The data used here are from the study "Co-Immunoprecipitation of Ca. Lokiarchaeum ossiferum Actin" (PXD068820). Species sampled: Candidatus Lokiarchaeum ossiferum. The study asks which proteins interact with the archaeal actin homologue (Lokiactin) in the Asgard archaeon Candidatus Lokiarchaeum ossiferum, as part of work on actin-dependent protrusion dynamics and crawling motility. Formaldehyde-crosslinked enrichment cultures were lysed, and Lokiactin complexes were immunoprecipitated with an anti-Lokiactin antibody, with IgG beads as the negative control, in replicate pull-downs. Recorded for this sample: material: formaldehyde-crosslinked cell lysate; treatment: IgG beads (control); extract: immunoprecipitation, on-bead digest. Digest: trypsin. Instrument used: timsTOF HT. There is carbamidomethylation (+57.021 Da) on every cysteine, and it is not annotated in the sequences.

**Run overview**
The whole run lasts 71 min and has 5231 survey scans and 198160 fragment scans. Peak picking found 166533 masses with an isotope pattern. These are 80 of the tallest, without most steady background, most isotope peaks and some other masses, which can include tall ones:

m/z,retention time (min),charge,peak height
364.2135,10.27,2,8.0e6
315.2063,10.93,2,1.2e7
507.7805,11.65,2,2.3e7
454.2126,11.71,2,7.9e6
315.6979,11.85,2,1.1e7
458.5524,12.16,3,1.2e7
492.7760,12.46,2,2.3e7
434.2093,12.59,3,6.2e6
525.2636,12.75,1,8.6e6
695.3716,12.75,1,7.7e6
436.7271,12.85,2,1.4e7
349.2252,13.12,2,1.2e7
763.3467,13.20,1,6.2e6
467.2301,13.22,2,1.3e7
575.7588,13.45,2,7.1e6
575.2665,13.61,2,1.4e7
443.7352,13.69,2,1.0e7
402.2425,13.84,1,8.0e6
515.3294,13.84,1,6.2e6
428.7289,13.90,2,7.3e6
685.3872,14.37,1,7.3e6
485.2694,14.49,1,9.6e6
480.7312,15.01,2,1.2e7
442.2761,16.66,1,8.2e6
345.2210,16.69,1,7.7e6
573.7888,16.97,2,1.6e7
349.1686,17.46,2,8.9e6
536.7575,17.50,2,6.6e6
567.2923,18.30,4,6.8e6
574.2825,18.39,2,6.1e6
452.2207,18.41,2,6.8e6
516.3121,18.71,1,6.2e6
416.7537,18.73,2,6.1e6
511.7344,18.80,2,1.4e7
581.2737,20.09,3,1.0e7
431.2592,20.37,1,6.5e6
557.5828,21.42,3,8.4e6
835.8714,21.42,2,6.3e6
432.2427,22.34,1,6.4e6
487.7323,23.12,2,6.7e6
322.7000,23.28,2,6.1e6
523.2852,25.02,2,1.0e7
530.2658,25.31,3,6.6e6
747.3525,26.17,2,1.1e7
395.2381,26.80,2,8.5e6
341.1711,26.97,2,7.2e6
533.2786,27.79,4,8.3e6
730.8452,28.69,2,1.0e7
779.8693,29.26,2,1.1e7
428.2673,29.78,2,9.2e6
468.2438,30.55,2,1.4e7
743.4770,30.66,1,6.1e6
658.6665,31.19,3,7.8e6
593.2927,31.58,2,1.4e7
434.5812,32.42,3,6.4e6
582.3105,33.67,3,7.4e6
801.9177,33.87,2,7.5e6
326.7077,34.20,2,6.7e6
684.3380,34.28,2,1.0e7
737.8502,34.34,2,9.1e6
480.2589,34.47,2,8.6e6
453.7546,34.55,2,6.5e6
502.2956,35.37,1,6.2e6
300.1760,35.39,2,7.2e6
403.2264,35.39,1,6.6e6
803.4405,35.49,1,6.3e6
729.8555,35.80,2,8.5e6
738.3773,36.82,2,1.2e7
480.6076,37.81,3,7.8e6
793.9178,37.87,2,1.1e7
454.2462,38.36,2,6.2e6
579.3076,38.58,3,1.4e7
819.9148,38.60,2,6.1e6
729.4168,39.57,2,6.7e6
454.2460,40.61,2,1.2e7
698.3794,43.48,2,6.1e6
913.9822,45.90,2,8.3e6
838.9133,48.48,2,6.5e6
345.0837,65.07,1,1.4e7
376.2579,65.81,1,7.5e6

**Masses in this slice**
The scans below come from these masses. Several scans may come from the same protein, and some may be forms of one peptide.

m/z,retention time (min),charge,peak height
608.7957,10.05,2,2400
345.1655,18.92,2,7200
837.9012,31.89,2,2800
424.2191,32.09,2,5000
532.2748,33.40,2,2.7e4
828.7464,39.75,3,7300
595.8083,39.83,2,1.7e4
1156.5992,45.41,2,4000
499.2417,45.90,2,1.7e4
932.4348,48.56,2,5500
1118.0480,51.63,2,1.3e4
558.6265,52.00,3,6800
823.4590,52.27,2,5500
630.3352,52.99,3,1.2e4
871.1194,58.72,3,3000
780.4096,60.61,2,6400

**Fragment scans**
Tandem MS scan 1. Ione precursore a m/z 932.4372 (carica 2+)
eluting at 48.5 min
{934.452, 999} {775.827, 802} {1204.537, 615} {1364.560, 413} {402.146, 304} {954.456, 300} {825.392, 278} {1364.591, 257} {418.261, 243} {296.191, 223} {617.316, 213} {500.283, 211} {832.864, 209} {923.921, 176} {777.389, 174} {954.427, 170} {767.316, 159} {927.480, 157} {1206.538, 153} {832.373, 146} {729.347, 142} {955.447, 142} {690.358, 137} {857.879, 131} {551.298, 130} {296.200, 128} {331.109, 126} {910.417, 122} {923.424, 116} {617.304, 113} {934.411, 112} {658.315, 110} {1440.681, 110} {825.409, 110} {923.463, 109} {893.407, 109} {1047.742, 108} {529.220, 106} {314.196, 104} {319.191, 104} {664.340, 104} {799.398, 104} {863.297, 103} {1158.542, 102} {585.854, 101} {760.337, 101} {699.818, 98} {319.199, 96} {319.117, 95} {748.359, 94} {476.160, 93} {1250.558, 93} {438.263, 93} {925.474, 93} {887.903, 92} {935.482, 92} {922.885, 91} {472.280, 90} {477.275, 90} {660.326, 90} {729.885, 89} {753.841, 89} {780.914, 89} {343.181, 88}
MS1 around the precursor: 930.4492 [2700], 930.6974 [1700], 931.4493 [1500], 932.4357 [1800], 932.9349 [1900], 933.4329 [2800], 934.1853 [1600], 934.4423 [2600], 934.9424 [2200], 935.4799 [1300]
Peptide candidates: {"ISIWCSYEYEDVATK": "near certain, 99%"}
Protein: Uncharacterized protein (NEF87_002070, A0ABY6HQW4)
Peak identities:
775.827 y12^2+
1204.537 y10
1364.560 y11
954.456 y8
825.392 y7
418.261 y4
500.283 b4
923.921 parent-NH3^2+
767.316 y12-NH3^2+
832.373 y13^2+
729.347 b6-H2O
296.200 b3-H2O
910.417 b7
923.424 parent-H2O^2+
319.199 y3
660.326 b5

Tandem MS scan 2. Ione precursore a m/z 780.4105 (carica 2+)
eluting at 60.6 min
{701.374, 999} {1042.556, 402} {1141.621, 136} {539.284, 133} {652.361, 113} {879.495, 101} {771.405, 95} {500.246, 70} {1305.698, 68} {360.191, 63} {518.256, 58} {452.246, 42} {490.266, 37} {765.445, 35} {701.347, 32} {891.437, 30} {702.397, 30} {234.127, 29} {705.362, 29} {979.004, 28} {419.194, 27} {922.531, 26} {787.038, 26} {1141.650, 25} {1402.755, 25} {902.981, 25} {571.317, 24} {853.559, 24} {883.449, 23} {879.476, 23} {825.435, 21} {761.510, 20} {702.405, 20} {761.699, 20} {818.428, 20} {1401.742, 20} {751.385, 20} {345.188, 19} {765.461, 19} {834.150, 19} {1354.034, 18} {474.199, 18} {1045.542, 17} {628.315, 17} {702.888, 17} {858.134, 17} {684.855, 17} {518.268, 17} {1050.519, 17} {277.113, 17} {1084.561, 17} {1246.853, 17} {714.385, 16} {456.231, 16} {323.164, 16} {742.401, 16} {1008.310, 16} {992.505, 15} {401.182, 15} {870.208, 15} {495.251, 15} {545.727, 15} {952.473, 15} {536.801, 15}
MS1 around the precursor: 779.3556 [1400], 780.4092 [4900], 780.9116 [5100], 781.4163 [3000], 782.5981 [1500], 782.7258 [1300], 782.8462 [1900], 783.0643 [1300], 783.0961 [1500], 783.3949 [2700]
Peptide candidates: {"GTPYVYNLLSFASK": "near certain, 99%"}
Protein: Uncharacterized protein (NEF87_002070, A0ABY6HQW4)
Peak identities:
701.374 y12^2+
1042.556 y9
1141.621 y10
539.284 y5
652.361 y6
879.495 y8
771.405 parent-H2O^2+
500.246 b5-H2O
360.191 internal PYV
518.256 b5
452.246 y4
490.266 a5
765.445 y7
891.437 b8-NH3
419.194 b4
1402.755 y12 isotope
571.317 y10^2+
1401.742 y12
401.182 b4-H2O

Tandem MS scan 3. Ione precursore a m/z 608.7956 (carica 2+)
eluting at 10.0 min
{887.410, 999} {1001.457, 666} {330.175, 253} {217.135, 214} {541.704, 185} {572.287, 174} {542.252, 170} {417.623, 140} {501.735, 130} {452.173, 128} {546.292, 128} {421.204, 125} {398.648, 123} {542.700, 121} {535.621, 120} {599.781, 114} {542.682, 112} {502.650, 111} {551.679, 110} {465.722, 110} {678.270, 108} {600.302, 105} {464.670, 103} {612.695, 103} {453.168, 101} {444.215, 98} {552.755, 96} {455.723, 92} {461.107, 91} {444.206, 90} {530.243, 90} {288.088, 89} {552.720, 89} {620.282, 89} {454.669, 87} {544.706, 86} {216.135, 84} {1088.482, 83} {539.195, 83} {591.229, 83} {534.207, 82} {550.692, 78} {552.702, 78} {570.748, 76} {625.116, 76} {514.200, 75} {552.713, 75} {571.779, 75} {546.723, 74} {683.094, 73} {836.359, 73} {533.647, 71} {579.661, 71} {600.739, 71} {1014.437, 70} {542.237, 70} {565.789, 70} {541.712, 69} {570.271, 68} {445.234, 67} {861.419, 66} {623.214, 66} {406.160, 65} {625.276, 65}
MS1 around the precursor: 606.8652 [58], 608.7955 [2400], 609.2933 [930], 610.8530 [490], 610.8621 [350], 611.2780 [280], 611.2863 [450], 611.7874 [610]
Peptide candidates: {"SKNPDETSPGGK": "toss-up, 55%"}
Protein: Uncharacterized protein (NEF87_002070, A0ABY6HQW4), if the peptide is right
Peak identities:
887.410 y9
1001.457 y10
330.175 b3
542.252 b5
546.292 y6
599.781 parent-H2O^2+
444.206 y9^2+
216.135 b2
445.234 y5

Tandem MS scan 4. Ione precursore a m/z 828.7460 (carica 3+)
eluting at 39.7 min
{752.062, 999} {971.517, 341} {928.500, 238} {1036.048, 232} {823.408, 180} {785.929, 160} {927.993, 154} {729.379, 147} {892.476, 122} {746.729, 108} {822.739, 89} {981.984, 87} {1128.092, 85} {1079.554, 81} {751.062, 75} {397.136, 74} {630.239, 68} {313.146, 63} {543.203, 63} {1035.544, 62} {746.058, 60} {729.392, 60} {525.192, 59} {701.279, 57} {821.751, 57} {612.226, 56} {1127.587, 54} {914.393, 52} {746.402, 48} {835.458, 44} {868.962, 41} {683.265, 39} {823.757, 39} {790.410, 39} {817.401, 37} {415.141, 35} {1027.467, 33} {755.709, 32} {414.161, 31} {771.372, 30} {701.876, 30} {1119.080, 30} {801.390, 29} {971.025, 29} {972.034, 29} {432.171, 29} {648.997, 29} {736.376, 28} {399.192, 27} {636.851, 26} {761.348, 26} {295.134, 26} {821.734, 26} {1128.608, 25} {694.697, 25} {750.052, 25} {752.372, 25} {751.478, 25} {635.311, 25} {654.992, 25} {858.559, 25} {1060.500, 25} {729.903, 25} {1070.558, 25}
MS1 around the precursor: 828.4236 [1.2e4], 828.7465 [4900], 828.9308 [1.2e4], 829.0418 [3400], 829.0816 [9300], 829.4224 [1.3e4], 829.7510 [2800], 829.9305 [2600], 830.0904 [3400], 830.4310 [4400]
Peptide candidates: no confident match

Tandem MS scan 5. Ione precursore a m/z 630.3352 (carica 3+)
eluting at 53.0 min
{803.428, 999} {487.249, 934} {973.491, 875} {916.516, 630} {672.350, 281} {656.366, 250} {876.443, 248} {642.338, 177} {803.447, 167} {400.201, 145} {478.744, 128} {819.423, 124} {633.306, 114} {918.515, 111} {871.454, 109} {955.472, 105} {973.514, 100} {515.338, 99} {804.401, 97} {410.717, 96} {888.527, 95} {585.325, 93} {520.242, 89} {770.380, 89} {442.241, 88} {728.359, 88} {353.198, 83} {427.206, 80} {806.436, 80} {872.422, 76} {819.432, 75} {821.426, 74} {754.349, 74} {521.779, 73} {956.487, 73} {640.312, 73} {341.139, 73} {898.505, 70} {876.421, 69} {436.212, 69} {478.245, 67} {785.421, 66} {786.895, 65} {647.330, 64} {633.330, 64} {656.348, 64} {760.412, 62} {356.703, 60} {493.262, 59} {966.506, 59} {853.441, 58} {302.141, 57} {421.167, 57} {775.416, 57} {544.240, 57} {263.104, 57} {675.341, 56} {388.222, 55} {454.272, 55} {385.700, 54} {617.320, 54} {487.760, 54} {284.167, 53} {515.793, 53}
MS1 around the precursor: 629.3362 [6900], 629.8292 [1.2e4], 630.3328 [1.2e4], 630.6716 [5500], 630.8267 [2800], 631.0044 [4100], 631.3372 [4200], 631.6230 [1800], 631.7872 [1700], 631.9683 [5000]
Peptide candidates: {"IGIKEDFIPGFSMLGHK": "near certain, 99%"}
Protein: Thiamine pyrophosphate enzyme TPP-binding domain-containing protein (NEF87_002873, A0ABY6HSV5)
Peak identities:
803.428 b7
487.249 y9^2+
973.491 y9
916.516 b8
672.350 y6
656.366 b6
876.443 y8
478.744 y9-NH3^2+
819.423 y7
633.306 internal PGFSML
955.472 y9-H2O
585.325 y5
520.242 internal KEDF
898.505 b8-H2O
478.245 y9-H2O^2+
785.421 b7-H2O
263.104 internal DF
454.272 y4
617.320 y11^2+
284.167 y2

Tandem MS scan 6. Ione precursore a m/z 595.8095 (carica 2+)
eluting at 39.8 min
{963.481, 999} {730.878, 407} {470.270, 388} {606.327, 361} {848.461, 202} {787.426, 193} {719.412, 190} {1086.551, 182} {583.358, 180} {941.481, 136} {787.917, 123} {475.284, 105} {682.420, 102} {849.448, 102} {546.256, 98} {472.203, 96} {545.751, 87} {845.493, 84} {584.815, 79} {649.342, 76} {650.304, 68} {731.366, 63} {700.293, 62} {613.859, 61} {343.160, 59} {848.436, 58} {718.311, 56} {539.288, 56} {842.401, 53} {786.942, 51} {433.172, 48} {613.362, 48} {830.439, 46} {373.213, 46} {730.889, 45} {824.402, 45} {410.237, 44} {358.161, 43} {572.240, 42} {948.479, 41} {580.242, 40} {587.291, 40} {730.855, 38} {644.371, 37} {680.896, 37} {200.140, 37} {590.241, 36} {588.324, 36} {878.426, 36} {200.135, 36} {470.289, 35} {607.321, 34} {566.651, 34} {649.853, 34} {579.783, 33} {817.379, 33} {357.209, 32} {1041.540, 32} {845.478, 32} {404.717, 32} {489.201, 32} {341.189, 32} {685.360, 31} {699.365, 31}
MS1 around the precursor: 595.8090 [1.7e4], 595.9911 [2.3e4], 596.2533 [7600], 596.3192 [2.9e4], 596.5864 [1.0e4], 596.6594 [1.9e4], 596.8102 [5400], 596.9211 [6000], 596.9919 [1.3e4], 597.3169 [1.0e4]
Peptide candidates: {"NIDEIMTQVK": "near certain, 99%"}
Protein: Thiamine pyrophosphate enzyme TPP-binding domain-containing protein (NEF87_002873, A0ABY6HSV5)
Peak identities:
963.481 y8
606.327 y5
848.461 y7
719.412 y6
475.284 y4
472.203 b4
343.160 b3
830.439 y7-H2O
358.161 internal IDE
587.291 parent-NH3^2+
200.140 a2
817.379 b7
357.209 y3-NH3
489.201 internal DEIM

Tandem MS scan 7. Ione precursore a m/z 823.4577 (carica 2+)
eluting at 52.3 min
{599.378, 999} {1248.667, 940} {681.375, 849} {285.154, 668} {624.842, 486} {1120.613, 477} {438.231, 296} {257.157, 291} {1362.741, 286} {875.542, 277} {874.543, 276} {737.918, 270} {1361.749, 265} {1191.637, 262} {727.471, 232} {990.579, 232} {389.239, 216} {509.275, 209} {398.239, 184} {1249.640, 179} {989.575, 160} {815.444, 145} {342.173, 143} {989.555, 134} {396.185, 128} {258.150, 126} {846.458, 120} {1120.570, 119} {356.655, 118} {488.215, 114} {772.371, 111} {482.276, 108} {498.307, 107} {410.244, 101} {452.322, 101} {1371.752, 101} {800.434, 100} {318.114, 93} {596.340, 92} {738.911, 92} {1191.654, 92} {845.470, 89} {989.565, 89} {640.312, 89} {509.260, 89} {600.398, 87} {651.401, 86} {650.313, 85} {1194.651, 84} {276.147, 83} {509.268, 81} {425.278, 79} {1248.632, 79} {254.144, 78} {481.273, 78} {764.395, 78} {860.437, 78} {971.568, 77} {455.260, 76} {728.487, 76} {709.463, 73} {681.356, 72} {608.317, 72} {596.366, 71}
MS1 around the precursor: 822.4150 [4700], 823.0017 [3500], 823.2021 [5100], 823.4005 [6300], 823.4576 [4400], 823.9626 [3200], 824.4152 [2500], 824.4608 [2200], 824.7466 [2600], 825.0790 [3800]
Peptide candidates: {"GNIIGAMDFKPLIEK": "near certain, 99%"}
Protein: Uncharacterized protein (NEF87_002070, A0ABY6HQW4)
Peak identities:
599.378 y5
1248.667 y11
681.375 y12^2+
285.154 b3
624.842 y11^2+
1120.613 y9
438.231 b5-NH3
257.157 a3
1362.741 y12 isotope
875.542 y7 isotope
874.543 y7
737.918 y13^2+
1361.749 y12
1191.637 y10
727.471 y6
389.239 y3
509.275 b6-NH3
398.239 b4
772.371 b8
452.322 internal KPLI
318.114 internal AMD
989.565 y8
640.312 b7-NH3
971.568 y8-H2O
455.260 b5
709.463 y6-H2O

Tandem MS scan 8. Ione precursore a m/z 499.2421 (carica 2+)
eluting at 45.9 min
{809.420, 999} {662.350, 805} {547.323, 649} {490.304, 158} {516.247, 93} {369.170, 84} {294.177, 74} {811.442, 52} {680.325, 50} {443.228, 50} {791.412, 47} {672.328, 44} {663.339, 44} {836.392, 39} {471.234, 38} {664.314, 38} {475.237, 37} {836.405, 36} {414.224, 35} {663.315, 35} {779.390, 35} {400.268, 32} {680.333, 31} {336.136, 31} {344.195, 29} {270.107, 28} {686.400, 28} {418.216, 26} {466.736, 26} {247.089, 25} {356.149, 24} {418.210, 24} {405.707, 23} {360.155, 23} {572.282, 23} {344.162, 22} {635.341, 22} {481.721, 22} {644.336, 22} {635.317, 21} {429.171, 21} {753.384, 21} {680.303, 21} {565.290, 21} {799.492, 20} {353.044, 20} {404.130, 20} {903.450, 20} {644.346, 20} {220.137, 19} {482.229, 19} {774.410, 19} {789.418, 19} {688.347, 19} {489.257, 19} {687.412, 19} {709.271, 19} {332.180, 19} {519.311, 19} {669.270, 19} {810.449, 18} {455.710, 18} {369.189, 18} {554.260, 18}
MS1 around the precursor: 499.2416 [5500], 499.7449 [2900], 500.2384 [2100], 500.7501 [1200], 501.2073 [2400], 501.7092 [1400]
Peptide candidates: {"GMFDGPVFK": "near certain, 99%"}
Protein: Uncharacterized protein (NEF87_002070, A0ABY6HQW4)
Peak identities:
809.420 y7
662.350 y6
547.323 y5
490.304 y4
294.177 y2
791.412 y7-H2O
336.136 b3
344.195 internal PVF
270.107 internal DGP
644.336 y6-H2O

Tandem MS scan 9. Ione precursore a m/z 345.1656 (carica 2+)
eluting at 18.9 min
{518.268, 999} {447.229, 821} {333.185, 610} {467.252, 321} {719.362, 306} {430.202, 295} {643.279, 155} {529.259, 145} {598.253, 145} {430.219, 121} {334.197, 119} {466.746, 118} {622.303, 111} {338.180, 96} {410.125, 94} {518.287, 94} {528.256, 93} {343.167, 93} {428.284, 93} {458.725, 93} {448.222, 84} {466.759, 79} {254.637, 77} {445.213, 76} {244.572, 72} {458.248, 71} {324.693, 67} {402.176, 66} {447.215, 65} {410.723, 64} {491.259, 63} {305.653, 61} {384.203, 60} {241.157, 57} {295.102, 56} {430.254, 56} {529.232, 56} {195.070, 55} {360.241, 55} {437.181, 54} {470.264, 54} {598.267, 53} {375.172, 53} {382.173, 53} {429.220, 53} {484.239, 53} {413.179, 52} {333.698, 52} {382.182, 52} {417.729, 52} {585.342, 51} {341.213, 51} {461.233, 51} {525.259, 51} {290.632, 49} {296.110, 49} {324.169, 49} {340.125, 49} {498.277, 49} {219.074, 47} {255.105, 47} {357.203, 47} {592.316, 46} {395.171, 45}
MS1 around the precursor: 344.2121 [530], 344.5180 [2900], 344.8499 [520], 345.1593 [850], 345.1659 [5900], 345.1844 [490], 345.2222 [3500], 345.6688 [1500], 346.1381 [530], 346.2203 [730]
Peptide candidates: not identified

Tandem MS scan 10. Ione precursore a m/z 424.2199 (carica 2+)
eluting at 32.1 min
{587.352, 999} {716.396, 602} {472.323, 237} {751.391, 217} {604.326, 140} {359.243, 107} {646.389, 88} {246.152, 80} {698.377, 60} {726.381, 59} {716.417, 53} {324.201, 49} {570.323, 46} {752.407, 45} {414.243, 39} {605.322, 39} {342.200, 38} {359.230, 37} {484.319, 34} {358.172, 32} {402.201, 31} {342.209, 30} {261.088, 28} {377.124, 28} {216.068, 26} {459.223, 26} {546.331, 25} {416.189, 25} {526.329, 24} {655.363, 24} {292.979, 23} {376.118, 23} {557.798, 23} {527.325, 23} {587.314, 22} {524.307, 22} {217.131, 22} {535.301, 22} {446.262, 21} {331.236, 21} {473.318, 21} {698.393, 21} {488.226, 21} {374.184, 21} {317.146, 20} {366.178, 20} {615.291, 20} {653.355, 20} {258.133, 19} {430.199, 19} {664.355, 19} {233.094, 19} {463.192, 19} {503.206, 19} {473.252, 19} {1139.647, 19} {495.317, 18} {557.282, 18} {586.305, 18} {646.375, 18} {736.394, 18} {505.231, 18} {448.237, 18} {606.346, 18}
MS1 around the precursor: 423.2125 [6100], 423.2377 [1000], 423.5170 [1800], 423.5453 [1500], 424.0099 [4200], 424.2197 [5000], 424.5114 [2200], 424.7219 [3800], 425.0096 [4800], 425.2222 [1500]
Peptide candidates: {"MEDILAR": "near certain, 99%"}
Protein: Thiamine pyrophosphate enzyme TPP-binding domain-containing protein (NEF87_002873, A0ABY6HSV5)
Peak identities:
587.352 y5
716.396 y6
472.323 y4
359.243 y3
246.152 y2
698.377 y6-H2O
570.323 y5-NH3
342.200 internal DIL
342.209 y3-NH3
261.088 b2
376.118 b3
233.094 a2

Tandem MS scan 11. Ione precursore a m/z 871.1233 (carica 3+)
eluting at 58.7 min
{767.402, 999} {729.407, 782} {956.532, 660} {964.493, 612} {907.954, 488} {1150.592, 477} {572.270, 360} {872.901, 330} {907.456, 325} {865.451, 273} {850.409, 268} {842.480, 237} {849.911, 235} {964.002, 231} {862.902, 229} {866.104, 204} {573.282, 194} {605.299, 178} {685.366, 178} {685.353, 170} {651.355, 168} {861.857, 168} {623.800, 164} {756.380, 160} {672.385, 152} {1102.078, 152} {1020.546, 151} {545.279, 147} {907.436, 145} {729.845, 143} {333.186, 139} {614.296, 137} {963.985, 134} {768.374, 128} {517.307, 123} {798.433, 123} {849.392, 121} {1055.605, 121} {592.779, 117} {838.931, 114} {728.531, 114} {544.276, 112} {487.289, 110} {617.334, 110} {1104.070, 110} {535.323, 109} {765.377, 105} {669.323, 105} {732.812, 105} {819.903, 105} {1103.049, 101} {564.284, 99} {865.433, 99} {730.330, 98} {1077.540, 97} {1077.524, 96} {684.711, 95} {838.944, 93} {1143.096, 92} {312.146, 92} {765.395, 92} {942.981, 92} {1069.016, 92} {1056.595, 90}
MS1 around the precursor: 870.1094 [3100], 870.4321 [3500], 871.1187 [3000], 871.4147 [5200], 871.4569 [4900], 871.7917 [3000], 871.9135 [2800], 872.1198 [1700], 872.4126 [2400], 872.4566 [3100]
Peptide candidates: {"(pyro)-QTVPYIIHFGGDGSTVNIGHQFLK": "near certain, 99%"}
Protein: Thiamine pyrophosphate enzyme TPP-binding domain-containing protein (NEF87_002873, A0ABY6HSV5)
Peak identities:
767.402 y21^3+
729.407 y6
956.532 y8
907.954 y17^2+ isotope
1150.592 y21^2+
572.270 b5
907.456 y17^2+
842.480 y7
964.002 y18^2+
685.353 b6
756.380 y15-H2O^2+
672.385 y5
1102.078 y20^2+
1020.546 y19^2+
798.433 b7
1055.605 y9
838.931 y16^2+
544.276 a5
535.323 y4
819.903 b16-NH3^2+
1103.049 b21^2+
865.433 parent-NH3^3+
765.395 y15^2+

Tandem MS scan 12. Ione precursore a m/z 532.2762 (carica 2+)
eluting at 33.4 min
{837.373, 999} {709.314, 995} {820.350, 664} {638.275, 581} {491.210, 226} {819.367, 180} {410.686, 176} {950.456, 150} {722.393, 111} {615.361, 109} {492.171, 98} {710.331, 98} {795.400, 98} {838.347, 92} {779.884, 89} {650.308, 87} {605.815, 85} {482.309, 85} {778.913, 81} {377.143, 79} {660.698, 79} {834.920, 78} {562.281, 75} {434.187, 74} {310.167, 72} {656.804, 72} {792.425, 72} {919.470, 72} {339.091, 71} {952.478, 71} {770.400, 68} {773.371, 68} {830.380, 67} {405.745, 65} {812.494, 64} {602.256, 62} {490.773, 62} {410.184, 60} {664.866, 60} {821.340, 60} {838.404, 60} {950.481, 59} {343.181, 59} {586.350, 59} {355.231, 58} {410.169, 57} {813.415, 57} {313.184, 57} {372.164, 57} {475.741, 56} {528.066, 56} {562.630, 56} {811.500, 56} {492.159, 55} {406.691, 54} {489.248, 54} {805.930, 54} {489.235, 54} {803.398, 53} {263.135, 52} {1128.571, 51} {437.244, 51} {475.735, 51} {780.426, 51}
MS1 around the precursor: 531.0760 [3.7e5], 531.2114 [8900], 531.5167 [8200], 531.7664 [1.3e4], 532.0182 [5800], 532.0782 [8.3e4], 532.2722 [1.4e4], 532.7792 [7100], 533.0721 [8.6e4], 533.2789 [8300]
Peptide candidates: {"LLQAFGGDDK": "near certain, 99%"}
Protein: Thiamine pyrophosphate enzyme TPP-binding domain-containing protein (NEF87_002873, A0ABY6HSV5)
Peak identities:
837.373 y8
709.314 y7
820.350 y8-NH3
638.275 y6
491.210 y5
819.367 y8-H2O
950.456 y9
377.143 internal FGGD
434.187 y4
410.184 y8-H2O^2+
355.231 b3
313.184 internal LQA
475.735 y9^2+

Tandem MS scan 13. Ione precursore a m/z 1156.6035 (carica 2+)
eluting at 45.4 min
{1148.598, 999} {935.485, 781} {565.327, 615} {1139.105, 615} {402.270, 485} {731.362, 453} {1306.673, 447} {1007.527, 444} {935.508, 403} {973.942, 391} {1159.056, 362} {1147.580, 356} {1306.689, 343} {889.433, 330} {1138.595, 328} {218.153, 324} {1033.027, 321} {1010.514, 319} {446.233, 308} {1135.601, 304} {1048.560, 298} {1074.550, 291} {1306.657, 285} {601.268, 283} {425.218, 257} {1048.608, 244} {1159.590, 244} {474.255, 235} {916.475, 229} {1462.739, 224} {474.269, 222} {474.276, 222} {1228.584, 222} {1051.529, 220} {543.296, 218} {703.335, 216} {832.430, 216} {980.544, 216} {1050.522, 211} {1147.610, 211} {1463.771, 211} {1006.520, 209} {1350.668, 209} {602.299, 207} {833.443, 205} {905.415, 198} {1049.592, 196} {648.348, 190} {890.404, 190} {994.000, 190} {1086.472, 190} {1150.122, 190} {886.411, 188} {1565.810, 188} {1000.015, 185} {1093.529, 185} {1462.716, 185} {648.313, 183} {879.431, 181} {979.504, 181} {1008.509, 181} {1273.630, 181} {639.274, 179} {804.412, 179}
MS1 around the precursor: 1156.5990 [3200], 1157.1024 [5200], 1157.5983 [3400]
Peptide candidates: {"IVNFSSTTGVSGNIGQANYAIAK": "very likely, 90%"}
Protein: L-rhamnose 1-dehydrogenase (NADP(+)) (NEF87_002425, A0ABY6HRK1)
Peak identities:
935.485 y9
565.327 y5
402.270 y4
731.362 b7-H2O
1306.673 y13
1147.580 parent-H2O^2+
889.433 b9-H2O
218.153 y2
1048.560 y10
1462.739 y15
474.269 b4
543.296 b5-H2O
832.430 b8-H2O
1050.522 y21^2+
1006.520 b10
648.348 b6

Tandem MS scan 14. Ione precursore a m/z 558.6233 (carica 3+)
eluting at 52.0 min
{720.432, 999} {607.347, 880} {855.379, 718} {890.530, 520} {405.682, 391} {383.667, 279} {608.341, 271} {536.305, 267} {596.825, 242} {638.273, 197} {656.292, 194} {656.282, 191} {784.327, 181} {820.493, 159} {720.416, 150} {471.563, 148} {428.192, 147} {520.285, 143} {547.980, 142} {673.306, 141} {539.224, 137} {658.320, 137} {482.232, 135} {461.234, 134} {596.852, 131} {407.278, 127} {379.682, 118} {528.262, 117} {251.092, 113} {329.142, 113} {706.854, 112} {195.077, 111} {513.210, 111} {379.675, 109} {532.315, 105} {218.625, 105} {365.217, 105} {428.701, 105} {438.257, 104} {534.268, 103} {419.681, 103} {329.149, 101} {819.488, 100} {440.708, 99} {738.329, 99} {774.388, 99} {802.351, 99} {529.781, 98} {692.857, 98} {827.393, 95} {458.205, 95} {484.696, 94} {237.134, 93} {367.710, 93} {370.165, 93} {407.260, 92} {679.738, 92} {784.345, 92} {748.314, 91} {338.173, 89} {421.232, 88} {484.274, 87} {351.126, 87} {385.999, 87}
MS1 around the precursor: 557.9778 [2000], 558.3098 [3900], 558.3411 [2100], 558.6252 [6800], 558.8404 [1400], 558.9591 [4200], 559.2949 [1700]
Peptide candidates: {"GTHVCTQAVLAEFLK": "near certain, 99%"}
Protein: L-rhamnose 1-dehydrogenase (NADP(+)) (NEF87_002425, A0ABY6HRK1)
Peak identities:
720.432 y6
607.347 y5
855.379 b8
890.530 y8
383.667 b7-H2O^2+
536.305 y4
638.273 b6-H2O
656.282 b6
428.192 b8^2+
534.268 b10^2+
419.681 b8-NH3^2+
819.488 y7
237.134 internal HV
407.260 y3
784.345 b7

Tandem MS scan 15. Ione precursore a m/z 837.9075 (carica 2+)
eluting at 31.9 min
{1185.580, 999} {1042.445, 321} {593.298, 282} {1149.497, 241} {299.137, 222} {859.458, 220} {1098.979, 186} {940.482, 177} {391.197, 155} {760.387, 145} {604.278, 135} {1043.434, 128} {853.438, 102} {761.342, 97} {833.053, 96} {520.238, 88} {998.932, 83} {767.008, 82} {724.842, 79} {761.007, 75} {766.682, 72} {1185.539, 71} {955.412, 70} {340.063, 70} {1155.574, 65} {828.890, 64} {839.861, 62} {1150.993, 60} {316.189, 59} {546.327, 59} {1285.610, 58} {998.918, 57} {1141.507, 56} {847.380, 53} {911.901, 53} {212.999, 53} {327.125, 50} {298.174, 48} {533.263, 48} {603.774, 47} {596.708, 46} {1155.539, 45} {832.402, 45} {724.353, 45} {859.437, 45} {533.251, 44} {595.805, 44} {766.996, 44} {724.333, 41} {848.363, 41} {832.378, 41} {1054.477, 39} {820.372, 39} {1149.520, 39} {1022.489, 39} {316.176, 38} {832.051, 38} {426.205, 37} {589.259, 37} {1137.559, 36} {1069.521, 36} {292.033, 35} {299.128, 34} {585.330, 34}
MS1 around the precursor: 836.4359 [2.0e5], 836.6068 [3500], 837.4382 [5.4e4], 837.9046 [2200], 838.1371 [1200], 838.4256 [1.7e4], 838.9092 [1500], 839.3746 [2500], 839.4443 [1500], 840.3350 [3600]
Peptide candidates: {"NLYESQSGYSAQSLK": "near certain, 99%"}
Protein: Uncharacterized protein (NEF87_005030, A0ABY6HYY7)
Peak identities:
1042.445 b9
940.482 y9
391.197 b3
853.438 y8
520.238 b4
1155.574 y11
828.890 parent-H2O^2+
546.327 y5
724.333 y13^2+
589.259 b5-H2O
1137.559 y11-H2O

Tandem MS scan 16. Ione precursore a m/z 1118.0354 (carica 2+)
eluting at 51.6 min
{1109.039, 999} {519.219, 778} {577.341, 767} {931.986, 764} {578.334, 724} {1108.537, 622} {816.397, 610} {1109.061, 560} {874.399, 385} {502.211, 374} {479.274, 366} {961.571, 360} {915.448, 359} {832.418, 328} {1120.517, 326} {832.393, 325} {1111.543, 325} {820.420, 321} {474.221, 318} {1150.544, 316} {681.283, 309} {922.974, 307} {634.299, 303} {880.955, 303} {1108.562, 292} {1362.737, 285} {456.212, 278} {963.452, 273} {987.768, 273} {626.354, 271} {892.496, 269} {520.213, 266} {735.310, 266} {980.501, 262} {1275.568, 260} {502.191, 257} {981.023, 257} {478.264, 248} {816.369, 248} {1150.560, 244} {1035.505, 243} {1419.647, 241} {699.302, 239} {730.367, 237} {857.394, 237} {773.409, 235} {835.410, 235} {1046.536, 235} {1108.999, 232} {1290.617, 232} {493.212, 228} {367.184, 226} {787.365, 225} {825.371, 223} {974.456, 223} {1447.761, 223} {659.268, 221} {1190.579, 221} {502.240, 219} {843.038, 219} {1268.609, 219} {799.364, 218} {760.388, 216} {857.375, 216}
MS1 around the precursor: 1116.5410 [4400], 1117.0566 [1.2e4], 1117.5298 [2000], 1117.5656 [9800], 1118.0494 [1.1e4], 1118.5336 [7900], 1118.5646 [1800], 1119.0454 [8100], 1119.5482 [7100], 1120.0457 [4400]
Peptide candidates: {"AFANDPSIVMLDEPTGDLDSK": "very likely, 90%"}
Protein: Vitamin B12 import ATP-binding protein BtuD (NEF87_004160, A0ABY6HWG8)
Peak identities:
1109.039 parent-H2O^2+
519.219 b5
816.397 b8
915.448 b9
832.393 y8
634.299 y6
502.191 b5-NH3
1419.647 y13
799.364 b8-NH3

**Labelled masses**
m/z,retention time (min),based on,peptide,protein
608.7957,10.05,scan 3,SKNPDETSPGGK (uncertain),"Uncharacterized protein (A0ABY6HQW4), if the peptide is right"
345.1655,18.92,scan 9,unknown,-
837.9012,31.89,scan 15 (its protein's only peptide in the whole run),NLYESQSGYSAQSLK,Uncharacterized protein (A0ABY6HYY7) (rests on one peptide)
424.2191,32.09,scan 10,MEDILAR,Thiamine pyrophosphate enzyme TPP-binding domain-containing protein (A0ABY6HSV5)
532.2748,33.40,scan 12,LLQAFGGDDK,Thiamine pyrophosphate enzyme TPP-binding domain-containing protein (A0ABY6HSV5)
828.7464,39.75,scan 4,unknown,-
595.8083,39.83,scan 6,NIDEIMTQVK,Thiamine pyrophosphate enzyme TPP-binding domain-containing protein (A0ABY6HSV5)
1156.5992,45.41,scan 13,IVNFSSTTGVSGNIGQANYAIAK,L-rhamnose 1-dehydrogenase (NADP(+)) (A0ABY6HRK1)
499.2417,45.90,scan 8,GMFDGPVFK,Uncharacterized protein (A0ABY6HQW4)
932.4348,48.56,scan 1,ISIWCSYEYEDVATK,Uncharacterized protein (A0ABY6HQW4)
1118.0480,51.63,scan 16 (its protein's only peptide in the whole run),AFANDPSIVMLDEPTGDLDSK,Vitamin B12 import ATP-binding protein BtuD (A0ABY6HWG8) (rests on one peptide)
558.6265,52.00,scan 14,GTHVCTQAVLAEFLK,L-rhamnose 1-dehydrogenase (NADP(+)) (A0ABY6HRK1)
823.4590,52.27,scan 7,GNIIGAMDFKPLIEK,Uncharacterized protein (A0ABY6HQW4)
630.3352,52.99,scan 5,IGIKEDFIPGFSMLGHK,Thiamine pyrophosphate enzyme TPP-binding domain-containing protein (A0ABY6HSV5)
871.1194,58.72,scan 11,(pyro)-QTVPYIIHFGGDGSTVNIGHQFLK,Thiamine pyrophosphate enzyme TPP-binding domain-containing protein (A0ABY6HSV5)
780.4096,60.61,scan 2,GTPYVYNLLSFASK,Uncharacterized protein (A0ABY6HQW4)

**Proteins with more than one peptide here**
- Scans 1, 2, 7 and 8: 4 peptides of Uncharacterized protein (NEF87_002070, A0ABY6HQW4). These scans cover residues 34-42, 50-64, 79-93 and 134-147 of its 266 residues. Scan 3 may belong here too.
- Scans 5, 6, 10, 11 and 12: 5 peptides of Thiamine pyrophosphate enzyme TPP-binding domain-containing protein (NEF87_002873, A0ABY6HSV5). These scans cover residues 7-13, 59-75, 198-207, 216-225 and 327-350 of its 369 residues.
- Scans 13 and 14: 2 peptides of L-rhamnose 1-dehydrogenase (NADP(+)) (NEF87_002425, A0ABY6HRK1). These scans cover residues 118-132 and 142-164 of its 263 residues.